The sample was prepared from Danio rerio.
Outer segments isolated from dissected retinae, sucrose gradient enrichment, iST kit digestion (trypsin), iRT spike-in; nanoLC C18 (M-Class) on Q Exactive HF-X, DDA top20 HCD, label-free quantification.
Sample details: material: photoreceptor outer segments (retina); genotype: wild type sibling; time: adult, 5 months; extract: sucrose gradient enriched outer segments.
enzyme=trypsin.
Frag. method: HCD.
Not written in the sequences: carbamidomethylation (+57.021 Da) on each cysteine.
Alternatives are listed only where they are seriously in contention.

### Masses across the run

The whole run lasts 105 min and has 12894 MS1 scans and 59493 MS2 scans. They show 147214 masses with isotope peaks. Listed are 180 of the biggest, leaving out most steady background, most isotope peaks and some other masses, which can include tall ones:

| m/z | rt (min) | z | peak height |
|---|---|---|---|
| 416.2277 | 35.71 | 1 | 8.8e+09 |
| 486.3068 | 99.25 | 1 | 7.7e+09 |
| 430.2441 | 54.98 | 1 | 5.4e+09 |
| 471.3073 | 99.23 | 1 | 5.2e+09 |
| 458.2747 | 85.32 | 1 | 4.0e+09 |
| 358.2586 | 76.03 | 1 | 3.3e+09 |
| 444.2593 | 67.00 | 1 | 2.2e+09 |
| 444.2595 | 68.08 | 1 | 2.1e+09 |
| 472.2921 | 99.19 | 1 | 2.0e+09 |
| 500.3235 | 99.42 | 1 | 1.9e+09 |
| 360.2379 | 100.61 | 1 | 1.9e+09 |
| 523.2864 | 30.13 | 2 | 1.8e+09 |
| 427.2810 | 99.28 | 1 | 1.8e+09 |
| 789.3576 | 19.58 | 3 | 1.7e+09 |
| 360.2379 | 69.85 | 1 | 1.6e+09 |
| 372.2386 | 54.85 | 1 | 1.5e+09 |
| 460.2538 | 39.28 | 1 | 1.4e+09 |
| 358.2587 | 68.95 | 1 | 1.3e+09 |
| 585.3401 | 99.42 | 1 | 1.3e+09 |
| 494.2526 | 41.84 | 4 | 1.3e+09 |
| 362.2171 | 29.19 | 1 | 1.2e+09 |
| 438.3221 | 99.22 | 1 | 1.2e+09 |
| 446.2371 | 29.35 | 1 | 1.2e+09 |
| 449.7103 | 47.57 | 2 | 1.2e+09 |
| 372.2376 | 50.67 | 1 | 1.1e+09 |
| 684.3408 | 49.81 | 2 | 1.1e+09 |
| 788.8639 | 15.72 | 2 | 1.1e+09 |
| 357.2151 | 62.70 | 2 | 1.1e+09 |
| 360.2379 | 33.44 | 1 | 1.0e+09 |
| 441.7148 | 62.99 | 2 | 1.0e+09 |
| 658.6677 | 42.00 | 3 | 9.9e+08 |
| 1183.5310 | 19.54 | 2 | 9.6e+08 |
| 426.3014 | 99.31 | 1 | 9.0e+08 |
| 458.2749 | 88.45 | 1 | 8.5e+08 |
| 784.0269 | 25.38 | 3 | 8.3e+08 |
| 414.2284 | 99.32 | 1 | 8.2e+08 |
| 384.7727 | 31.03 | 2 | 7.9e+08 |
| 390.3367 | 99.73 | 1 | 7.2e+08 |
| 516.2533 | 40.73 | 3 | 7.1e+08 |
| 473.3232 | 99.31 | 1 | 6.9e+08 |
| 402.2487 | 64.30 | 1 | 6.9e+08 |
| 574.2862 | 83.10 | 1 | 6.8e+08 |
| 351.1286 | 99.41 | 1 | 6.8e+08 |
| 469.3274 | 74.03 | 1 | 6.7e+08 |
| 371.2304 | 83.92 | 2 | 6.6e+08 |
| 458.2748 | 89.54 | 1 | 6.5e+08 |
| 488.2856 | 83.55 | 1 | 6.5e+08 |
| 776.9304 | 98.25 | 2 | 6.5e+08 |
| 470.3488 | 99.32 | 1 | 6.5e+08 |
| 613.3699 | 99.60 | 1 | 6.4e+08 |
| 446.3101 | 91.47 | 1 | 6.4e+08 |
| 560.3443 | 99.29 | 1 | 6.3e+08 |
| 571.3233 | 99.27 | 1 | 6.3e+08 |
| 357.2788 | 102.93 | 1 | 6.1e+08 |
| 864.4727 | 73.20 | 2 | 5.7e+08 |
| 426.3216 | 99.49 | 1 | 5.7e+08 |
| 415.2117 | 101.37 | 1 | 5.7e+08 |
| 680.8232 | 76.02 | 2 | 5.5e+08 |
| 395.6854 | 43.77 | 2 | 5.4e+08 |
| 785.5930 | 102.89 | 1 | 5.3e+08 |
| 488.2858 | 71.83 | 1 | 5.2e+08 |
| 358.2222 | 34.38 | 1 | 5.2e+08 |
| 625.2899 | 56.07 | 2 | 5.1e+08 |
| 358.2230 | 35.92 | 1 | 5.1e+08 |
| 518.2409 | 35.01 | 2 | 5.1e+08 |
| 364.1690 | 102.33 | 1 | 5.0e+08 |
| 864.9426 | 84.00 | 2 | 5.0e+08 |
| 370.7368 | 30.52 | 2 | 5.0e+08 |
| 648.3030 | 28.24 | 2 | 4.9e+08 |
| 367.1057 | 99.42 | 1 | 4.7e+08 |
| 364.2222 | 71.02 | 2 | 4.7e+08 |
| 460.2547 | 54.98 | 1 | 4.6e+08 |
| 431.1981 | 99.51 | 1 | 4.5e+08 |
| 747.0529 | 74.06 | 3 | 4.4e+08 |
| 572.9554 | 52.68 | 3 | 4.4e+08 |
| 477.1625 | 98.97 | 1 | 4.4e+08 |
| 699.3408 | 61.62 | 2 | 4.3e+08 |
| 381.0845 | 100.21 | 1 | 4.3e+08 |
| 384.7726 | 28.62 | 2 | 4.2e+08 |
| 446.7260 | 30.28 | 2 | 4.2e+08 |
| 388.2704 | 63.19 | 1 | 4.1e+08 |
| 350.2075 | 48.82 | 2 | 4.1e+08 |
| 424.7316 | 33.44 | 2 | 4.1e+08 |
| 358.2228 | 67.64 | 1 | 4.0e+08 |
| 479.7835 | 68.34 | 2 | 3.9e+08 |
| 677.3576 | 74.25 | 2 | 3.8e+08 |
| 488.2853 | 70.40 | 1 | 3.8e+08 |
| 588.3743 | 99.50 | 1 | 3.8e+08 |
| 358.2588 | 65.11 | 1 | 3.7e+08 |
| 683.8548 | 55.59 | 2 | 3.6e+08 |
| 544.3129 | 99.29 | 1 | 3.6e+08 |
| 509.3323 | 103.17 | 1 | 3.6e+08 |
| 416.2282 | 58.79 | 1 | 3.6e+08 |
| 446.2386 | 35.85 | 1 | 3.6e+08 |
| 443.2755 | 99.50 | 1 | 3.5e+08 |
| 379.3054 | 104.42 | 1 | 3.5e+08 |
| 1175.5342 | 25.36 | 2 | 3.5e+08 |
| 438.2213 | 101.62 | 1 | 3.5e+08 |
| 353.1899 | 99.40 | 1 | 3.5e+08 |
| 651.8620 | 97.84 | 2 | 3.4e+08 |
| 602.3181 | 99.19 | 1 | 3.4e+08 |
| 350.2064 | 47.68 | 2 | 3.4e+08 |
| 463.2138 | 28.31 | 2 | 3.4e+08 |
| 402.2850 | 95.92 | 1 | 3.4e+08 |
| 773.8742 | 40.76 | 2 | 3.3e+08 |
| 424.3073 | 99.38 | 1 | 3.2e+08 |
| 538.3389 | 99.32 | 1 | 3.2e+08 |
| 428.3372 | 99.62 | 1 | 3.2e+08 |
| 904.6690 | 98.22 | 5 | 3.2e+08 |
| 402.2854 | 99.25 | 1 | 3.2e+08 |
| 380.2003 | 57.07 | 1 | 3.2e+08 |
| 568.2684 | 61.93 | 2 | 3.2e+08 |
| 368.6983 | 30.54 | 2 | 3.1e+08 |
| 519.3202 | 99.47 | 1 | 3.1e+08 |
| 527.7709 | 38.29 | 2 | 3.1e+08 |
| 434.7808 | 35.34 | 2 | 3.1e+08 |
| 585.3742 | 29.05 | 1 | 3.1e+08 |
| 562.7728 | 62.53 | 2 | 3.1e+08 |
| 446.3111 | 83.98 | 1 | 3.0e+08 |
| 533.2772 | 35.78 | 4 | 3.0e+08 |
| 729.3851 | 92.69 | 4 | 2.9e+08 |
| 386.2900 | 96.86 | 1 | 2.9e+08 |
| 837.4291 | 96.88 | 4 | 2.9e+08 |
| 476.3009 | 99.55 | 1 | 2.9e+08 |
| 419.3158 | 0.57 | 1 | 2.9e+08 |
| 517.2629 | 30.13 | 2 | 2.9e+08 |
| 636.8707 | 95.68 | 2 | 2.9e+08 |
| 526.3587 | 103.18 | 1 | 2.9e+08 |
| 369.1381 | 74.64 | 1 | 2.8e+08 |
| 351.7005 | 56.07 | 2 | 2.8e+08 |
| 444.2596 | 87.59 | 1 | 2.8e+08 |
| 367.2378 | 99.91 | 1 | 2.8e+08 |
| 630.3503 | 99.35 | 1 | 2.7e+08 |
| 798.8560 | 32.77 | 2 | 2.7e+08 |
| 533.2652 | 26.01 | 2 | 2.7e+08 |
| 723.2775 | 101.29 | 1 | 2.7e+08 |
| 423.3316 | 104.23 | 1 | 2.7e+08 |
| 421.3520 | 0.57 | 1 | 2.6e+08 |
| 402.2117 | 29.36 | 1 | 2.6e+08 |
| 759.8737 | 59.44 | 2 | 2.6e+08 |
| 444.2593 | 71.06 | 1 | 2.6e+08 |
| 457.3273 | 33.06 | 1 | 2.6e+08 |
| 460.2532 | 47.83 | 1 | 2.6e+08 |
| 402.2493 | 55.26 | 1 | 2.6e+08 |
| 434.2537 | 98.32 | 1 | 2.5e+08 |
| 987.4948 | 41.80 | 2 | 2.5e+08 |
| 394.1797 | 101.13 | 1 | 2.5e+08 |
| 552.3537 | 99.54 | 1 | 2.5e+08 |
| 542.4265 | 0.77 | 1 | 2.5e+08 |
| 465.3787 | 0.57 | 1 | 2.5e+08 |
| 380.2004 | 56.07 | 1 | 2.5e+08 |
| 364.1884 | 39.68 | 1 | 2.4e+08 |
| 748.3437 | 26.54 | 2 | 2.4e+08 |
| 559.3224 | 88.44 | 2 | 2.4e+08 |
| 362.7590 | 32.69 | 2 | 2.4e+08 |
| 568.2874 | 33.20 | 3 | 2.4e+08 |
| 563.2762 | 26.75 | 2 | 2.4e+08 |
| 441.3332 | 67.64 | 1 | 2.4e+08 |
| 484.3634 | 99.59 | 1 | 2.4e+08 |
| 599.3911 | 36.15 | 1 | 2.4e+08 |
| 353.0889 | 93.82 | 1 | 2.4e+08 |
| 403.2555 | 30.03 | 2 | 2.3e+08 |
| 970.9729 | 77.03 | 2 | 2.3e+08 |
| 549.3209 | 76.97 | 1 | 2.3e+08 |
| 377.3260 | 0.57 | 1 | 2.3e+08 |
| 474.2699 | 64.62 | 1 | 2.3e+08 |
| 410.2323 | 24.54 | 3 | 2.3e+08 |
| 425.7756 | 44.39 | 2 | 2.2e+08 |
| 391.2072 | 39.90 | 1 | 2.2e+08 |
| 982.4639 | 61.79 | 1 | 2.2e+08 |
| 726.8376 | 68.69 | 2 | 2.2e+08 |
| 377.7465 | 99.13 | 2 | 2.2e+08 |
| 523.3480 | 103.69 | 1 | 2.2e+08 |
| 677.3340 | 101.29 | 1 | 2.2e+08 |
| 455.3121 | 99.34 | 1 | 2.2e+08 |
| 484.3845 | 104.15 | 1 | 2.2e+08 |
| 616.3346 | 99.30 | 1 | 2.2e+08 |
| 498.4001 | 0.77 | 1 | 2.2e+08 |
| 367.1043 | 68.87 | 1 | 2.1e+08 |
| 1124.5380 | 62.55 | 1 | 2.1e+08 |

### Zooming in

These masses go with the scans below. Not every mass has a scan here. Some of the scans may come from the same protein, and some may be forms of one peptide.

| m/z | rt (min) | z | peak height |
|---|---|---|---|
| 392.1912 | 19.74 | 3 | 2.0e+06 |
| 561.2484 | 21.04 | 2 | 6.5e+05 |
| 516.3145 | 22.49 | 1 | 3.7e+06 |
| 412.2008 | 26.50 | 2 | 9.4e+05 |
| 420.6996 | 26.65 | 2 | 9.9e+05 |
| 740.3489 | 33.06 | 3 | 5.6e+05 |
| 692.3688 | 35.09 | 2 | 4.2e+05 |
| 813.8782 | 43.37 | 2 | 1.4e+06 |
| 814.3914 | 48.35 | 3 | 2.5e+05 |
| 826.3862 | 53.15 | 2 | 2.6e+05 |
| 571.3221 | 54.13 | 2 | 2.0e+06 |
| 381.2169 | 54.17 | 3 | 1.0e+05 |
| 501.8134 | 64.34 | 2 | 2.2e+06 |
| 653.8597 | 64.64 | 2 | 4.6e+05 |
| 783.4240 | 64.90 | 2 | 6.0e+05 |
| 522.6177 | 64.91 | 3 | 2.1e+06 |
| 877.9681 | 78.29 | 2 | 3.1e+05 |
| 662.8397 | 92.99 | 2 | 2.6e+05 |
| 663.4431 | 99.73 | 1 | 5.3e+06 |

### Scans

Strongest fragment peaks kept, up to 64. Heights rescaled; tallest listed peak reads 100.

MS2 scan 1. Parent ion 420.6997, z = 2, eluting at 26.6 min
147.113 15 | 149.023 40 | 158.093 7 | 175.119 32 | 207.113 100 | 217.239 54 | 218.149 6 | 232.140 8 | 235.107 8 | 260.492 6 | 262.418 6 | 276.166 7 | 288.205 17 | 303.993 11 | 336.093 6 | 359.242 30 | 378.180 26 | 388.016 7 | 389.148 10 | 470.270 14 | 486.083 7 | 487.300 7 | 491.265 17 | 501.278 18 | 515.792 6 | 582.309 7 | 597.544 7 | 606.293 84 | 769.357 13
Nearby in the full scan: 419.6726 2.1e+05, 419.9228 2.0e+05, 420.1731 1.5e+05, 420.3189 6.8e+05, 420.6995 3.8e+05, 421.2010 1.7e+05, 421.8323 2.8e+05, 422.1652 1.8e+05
Explained peaks: y1 +K = 147.113, y2 +A = 218.149, y3 +C = 378.180, y4 +I = 491.265, y5 +D = 606.293, y6 +Y = 769.357, b2 +AY = 235.107, a2 = 207.113, int. DIC = 389.148
Assignment: AYDICAK
Chance of being right: 99%
Not ruled out: none

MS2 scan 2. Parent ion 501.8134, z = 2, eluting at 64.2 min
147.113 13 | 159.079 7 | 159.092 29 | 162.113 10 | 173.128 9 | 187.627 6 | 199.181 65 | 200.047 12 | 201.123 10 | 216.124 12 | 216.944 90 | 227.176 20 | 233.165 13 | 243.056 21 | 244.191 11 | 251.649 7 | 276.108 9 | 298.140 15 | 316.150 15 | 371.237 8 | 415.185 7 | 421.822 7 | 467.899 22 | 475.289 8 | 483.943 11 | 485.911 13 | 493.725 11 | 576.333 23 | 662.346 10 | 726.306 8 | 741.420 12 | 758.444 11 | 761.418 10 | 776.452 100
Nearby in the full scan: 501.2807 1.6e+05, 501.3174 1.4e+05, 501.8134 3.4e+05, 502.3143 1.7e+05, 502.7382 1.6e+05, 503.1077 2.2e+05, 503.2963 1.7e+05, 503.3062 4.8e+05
Explained peaks: y1 +K = 147.113, y4 +SQL = 475.289, y5 +T = 576.333, y7 +SL = 776.452, b2 +LL = 227.176, y7-H2O = 758.444, a2 = 199.181
Assignment: LLSLTSQLK
Chance of being right: 80%
Not ruled out: none

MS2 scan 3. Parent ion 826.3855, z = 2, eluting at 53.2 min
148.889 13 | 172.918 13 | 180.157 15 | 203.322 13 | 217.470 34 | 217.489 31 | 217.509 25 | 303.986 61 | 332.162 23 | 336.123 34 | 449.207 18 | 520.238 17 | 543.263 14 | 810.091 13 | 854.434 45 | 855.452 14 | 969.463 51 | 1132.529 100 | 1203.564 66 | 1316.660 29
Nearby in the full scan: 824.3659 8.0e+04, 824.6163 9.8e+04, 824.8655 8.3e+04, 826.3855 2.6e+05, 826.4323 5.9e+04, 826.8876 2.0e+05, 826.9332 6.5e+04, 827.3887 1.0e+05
Explained peaks: y7 = 854.434, y8 +D = 969.463, y9 +Y = 1132.529, y10 +A = 1203.564, y11 +L = 1316.660, b3 +STM(ox) = 336.123, b4 +L = 449.207, b5 +A = 520.238, int. M(ox)LA = 332.162
Assignment: STM(ox)LAYDSSTLQYR
Chance of being right: 90%
Not ruled out: none

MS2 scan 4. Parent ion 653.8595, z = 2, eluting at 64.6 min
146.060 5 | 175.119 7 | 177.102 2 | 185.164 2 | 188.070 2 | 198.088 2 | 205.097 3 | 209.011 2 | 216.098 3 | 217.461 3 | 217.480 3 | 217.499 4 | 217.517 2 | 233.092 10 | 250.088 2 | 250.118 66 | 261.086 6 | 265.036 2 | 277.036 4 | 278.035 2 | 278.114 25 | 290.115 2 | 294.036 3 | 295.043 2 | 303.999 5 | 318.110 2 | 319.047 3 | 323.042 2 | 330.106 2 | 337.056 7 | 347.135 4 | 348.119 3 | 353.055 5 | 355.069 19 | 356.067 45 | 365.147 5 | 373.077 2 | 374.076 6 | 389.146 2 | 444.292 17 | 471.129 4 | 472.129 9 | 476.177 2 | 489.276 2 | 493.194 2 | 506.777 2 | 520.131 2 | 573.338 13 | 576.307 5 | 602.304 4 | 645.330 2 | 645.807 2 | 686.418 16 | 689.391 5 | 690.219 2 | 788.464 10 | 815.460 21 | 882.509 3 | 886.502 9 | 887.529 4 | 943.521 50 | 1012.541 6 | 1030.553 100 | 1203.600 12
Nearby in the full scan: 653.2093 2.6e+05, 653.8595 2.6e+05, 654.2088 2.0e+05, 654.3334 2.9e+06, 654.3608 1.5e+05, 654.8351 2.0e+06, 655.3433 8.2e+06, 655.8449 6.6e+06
Explained peaks: y1 +R = 175.119, y4 +SNL = 489.276, y5 +S = 576.307, y6 +I = 689.391, y7 +V = 788.464, y8 +V = 887.529, b2 +GF = 205.097, a2 = 177.102
Assignment: GFSQVVISSNLR
Chance of being right: 90%
Not ruled out: none
Likely interfering peptide: NYSGAELEGLVR, 2+, precursor 654.33. Ions: b2 = 278.114, b3 = 365.147, y4 = 444.292, y5 = 573.338, y6 = 686.418, y7 = 815.460, y8 = 886.502, y9 = 943.521, y10 = 1030.553

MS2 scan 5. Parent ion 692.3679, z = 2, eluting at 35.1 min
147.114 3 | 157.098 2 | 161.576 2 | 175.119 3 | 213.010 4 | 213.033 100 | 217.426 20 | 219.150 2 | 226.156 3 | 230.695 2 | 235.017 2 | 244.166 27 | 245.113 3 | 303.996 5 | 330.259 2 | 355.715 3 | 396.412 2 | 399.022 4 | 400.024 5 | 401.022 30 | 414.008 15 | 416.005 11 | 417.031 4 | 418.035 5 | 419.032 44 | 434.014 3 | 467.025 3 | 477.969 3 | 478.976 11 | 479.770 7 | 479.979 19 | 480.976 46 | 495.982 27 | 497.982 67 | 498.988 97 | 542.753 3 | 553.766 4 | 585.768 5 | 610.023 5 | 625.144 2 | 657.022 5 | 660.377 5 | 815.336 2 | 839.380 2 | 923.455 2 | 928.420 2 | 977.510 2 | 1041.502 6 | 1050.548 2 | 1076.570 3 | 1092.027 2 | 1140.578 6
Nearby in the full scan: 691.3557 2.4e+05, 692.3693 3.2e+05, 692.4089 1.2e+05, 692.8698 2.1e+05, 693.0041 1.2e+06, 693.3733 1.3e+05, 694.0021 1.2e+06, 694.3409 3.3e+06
Explained peaks: y1 +K = 147.114, y2 +P = 244.166, b8 = 815.336, b9 +L = 928.420, b10 +L = 1041.502, b11 +V = 1140.578, y2-H2O = 226.156, b10-CH4SO = 977.510, b11-CH4SO = 1076.570
Assignment: ETTAGHM(ox)ALLVPK
Chance of being right: 30%
Not ruled out: none

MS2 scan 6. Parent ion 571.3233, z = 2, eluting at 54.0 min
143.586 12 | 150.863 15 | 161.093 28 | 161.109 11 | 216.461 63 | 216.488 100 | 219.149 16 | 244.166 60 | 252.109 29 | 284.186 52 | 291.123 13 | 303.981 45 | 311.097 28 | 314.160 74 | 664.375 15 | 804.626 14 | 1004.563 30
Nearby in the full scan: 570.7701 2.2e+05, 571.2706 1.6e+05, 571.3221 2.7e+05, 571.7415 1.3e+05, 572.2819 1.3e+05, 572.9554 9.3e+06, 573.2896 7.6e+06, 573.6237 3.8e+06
Explained peaks: y2 +PK = 244.166, y9 = 1004.563, b2 +HN = 252.109, b6 = 664.375
Assignment: HNTVLVSFPK
Chance of being right: 90%
Not ruled out: none

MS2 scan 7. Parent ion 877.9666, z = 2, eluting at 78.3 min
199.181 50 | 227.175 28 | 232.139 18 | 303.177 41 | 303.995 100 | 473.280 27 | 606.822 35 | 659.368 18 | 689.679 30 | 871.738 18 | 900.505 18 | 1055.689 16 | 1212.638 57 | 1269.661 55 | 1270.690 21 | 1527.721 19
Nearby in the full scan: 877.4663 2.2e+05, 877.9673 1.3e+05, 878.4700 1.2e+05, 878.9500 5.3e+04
Explained peaks: y2 +GR = 232.139, y3 +A = 303.177, y5 +AV = 473.280, y6 +W = 659.368, y8 +LQ = 900.505, y12 = 1212.638, y12²⁺ = 606.822, y13 +G = 1269.661, b2 +II = 227.175, a2 = 199.181
Assignment: IIEEGPGGTLQWAVAGR at M+1
Chance of being right: 99%
Not ruled out: none

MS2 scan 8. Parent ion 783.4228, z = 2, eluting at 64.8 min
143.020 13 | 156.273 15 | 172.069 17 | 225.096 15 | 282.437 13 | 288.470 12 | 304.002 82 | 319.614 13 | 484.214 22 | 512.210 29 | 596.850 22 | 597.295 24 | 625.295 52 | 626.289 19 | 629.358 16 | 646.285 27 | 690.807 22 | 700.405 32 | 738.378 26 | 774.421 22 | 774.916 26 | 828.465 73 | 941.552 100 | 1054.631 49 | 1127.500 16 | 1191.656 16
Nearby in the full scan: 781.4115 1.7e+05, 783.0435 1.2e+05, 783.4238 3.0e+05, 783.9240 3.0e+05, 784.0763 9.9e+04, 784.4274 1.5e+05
Explained peaks: y8 = 700.405, y9 +Q = 828.465, y10 +I = 941.552, y11 +L = 1054.631, b5 = 512.210, b6 +L = 625.295, b7 +I = 738.378, a5 = 484.214, a6 = 597.295, p-H2O²⁺ = 774.421, p-NH3²⁺ = 774.916, int. SH = 225.096
Assignment: DATSHLIQAGGLGGLR
Chance of being right: 90%
Not ruled out: none

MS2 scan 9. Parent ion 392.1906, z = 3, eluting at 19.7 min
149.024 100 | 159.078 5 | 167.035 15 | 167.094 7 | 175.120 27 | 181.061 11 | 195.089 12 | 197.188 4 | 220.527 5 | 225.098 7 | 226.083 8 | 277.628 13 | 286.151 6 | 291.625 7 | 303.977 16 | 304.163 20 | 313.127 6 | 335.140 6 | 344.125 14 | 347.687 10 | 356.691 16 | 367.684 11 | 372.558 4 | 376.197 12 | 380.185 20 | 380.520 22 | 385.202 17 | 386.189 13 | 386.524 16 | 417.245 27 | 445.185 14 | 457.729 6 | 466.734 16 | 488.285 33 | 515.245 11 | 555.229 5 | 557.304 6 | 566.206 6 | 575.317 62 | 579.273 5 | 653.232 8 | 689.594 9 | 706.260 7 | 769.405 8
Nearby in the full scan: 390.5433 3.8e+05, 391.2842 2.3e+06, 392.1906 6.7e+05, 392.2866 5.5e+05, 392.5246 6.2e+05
Explained peaks: y1 +R = 175.120, y2 +E = 304.163, y3 +L = 417.245, y4 +A = 488.285, y5 +S = 575.317, y6²⁺ +H = 356.691, y7 +G = 769.405, y7²⁺ = 385.202, y8²⁺ +Y = 466.734, y2-H2O = 286.151, y5-H2O = 557.304, y6-H2O²⁺ = 347.687, y7-H2O²⁺ = 376.197, y8-H2O²⁺ = 457.729, y9-NH3²⁺ = 515.245, b2-H2O = 225.098, b2-NH3 = 226.083, b4-H2O = 445.185, b5-H2O²⁺ = 291.625, b6-H2O²⁺ = 335.140, p-H2O³⁺ = 386.189, int. SA = 159.078, int. GH-CO = 167.094, int. GH = 195.089, p-H2O³⁺+i = 386.524
Assignment: QNYGHSALER
Chance of being right: 99%
Not ruled out: none

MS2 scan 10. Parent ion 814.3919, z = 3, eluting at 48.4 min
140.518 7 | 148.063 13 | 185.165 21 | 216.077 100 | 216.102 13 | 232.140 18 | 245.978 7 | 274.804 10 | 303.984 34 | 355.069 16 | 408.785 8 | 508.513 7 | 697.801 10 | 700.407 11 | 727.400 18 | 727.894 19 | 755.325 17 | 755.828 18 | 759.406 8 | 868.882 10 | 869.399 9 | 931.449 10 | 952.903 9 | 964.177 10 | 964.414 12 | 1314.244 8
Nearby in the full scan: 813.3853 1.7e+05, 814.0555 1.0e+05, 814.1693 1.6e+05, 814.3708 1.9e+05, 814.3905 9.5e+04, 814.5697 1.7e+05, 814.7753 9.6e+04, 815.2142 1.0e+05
Explained peaks: none made
Assignment: no peptide assigned

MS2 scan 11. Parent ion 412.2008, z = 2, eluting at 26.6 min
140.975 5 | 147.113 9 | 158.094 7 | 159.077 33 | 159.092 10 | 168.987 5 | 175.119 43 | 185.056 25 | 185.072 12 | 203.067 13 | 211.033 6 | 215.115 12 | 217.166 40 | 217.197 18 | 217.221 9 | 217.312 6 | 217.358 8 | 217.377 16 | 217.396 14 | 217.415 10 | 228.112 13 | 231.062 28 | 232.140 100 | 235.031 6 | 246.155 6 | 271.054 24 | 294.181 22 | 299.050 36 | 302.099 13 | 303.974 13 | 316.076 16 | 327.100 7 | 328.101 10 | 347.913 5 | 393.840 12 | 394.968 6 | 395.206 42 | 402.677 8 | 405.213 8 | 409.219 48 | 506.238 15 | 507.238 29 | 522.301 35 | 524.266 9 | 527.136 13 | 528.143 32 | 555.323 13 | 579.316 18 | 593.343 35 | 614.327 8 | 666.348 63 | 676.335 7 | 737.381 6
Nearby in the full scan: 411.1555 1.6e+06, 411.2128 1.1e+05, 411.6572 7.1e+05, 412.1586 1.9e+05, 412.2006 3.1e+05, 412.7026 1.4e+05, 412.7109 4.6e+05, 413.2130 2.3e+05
Explained peaks: y1 +R = 175.119, y2 +A = 246.155, y3 +Y = 409.219, y4 +L = 522.301, y5 +A = 593.343, b2 +DD = 231.062, b3 +A = 302.099, y1-NH3 = 158.094, a2 = 203.067
Assignment: DDALYAR
Chance of being right: 98%
Not ruled out: none

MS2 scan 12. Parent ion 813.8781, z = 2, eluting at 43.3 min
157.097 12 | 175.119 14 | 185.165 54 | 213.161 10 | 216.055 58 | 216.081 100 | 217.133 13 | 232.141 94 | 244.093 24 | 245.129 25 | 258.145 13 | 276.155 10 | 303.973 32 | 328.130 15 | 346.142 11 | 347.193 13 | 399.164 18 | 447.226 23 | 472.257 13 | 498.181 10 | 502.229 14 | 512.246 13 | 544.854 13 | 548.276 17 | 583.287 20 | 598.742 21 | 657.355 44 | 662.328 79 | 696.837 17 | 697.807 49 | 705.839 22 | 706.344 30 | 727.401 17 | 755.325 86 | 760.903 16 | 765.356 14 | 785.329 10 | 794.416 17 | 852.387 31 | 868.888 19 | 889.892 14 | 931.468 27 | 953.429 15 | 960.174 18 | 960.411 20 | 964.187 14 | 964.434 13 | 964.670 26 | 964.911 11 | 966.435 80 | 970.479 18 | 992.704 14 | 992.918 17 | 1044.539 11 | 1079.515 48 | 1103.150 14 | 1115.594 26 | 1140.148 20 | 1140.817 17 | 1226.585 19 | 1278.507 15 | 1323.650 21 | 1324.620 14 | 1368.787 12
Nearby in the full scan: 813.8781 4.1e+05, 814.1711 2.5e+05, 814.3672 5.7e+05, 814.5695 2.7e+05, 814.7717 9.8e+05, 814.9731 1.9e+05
Explained peaks: y2 +EK = 276.155, y7 = 765.356, y8 +S = 852.387, y9 +N = 966.435, y10 +I = 1079.515, y11 +F = 1226.585, y12 +P = 1323.650, y12²⁺ = 662.328, y13²⁺ +S = 705.839, y2-H2O = 258.145, y13-H2O²⁺ = 696.837, int. PFIN = 472.257, y13²⁺+i = 706.344
Assignment: ESSPFINSSTSDVEK
Chance of being right: 99%
Not ruled out: none

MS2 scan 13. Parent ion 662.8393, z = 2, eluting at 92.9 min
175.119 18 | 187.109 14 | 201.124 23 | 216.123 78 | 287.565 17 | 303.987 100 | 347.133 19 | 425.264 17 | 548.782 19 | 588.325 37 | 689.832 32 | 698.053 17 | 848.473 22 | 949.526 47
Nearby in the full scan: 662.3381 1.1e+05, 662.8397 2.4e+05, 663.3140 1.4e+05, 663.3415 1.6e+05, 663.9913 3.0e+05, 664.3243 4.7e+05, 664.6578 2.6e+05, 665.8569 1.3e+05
Explained peaks: y1 +R = 175.119, y3 +HL = 425.264, y4 +Y = 588.325, y6 +FL = 848.473, y7 +T = 949.526, y8²⁺ +M(ox) = 548.782, a2 = 201.124
Assignment: DLM(ox)TFLYHLR
Chance of being right: 99%
Not ruled out: none

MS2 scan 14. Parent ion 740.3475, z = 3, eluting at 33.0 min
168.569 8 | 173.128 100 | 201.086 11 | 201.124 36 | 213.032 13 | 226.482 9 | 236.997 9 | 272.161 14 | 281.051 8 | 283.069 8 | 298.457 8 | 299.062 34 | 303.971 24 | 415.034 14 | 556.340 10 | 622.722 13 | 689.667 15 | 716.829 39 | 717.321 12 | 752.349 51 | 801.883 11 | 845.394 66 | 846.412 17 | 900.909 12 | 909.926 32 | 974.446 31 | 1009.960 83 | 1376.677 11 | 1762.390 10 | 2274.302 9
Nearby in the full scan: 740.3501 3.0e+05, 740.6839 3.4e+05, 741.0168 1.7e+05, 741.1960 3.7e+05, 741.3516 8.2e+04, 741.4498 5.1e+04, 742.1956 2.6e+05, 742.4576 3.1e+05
Explained peaks: y7 = 845.394, y13²⁺ = 716.829, y14²⁺ +A = 752.349, y15²⁺ +V = 801.883, y17²⁺ +ES = 909.926, y18²⁺ +E = 974.446, y19²⁺ +A = 1009.960, b2 +SI = 201.124, b3 +A = 272.161, y17-H2O²⁺ = 900.909, a2 = 173.128, int. AE = 201.086
Assignment: SIAEESVAGSGEEKPEEESVR
Chance of being right: 90%
Not ruled out: none

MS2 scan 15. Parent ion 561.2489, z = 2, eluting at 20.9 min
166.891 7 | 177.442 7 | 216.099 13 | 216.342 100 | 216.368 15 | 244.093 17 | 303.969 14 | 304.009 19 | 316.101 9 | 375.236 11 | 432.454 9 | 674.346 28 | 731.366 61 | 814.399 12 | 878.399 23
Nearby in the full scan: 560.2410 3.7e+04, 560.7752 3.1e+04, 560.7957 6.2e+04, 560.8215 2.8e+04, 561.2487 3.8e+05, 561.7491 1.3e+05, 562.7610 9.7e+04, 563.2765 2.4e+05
Explained peaks: y3 +LSR = 375.236, y6 +PSD = 674.346, y7 +G = 731.366, y8 +M(ox) = 878.399, b2 +NE = 244.093, y8-CH4SO = 814.399, a2 = 216.099
Assignment: NEM(ox)GPSDLSR
Chance of being right: 90%
Not ruled out: none

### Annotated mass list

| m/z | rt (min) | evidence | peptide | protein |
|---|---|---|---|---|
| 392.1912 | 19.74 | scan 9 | QNYGHSALER | gabrb2a |
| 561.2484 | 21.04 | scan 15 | NEM(ox)GPSDLSR | gabrb2a |
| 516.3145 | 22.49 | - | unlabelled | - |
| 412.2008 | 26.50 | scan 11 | DDALYAR | gabrb2a |
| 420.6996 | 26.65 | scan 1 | AYDICAK | slc12a5b |
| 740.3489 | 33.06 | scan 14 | SIAEESVAGSGEEKPEEESVR | slc12a5b |
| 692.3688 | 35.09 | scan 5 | ETTAGHM(ox)ALLVPK (only a guess) | slc12a5b, if the peptide is right |
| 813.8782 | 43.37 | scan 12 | ESSPFINSSTSDVEK | slc12a5b |
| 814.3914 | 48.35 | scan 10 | unlabelled | - |
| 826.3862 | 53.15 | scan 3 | STM(ox)LAYDSSTLQYR | gabrb2a |
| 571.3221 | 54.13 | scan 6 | HNTVLVSFPK | slc12a5b |
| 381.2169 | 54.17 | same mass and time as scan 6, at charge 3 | HNTVLVSFPK | slc12a5b |
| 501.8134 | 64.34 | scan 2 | LLSLTSQLK (uncertain) | slc12a5b, if the peptide is right |
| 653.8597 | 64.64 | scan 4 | GFSQVVISSNLR | slc12a5b |
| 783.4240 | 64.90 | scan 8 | DATSHLIQAGGLGGLR | slc12a5b |
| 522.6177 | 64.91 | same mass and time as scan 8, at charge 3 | DATSHLIQAGGLGGLR | slc12a5b |
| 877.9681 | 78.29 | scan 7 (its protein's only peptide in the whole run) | IIEEGPGGTLQWAVAGR at M+1 | sccpdhb (rests on one peptide) |
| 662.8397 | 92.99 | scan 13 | DLM(ox)TFLYHLR | slc12a5b |
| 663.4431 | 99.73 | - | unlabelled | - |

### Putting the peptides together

- Scans 1, 4, 6, 8, 12, 13 and 14: 7 peptides of Solute carrier family 12 member 5b isoform X1 (slc12a5b, A0A8M3B534). These scans cover residues 25-39, 303-309, 744-781, 878-887 and 958-978 of its 1126 residues. Scans 2 and 5 may belong here too.
- Scans 3, 9, 11 and 15: 4 peptides of Gamma-aminobutyric acid receptor subunit beta-2 (gabrb2a, A0A8M1N6N1). These scans cover residues 368-374, 420-429, 436-449 and 456-465 of its 519 residues.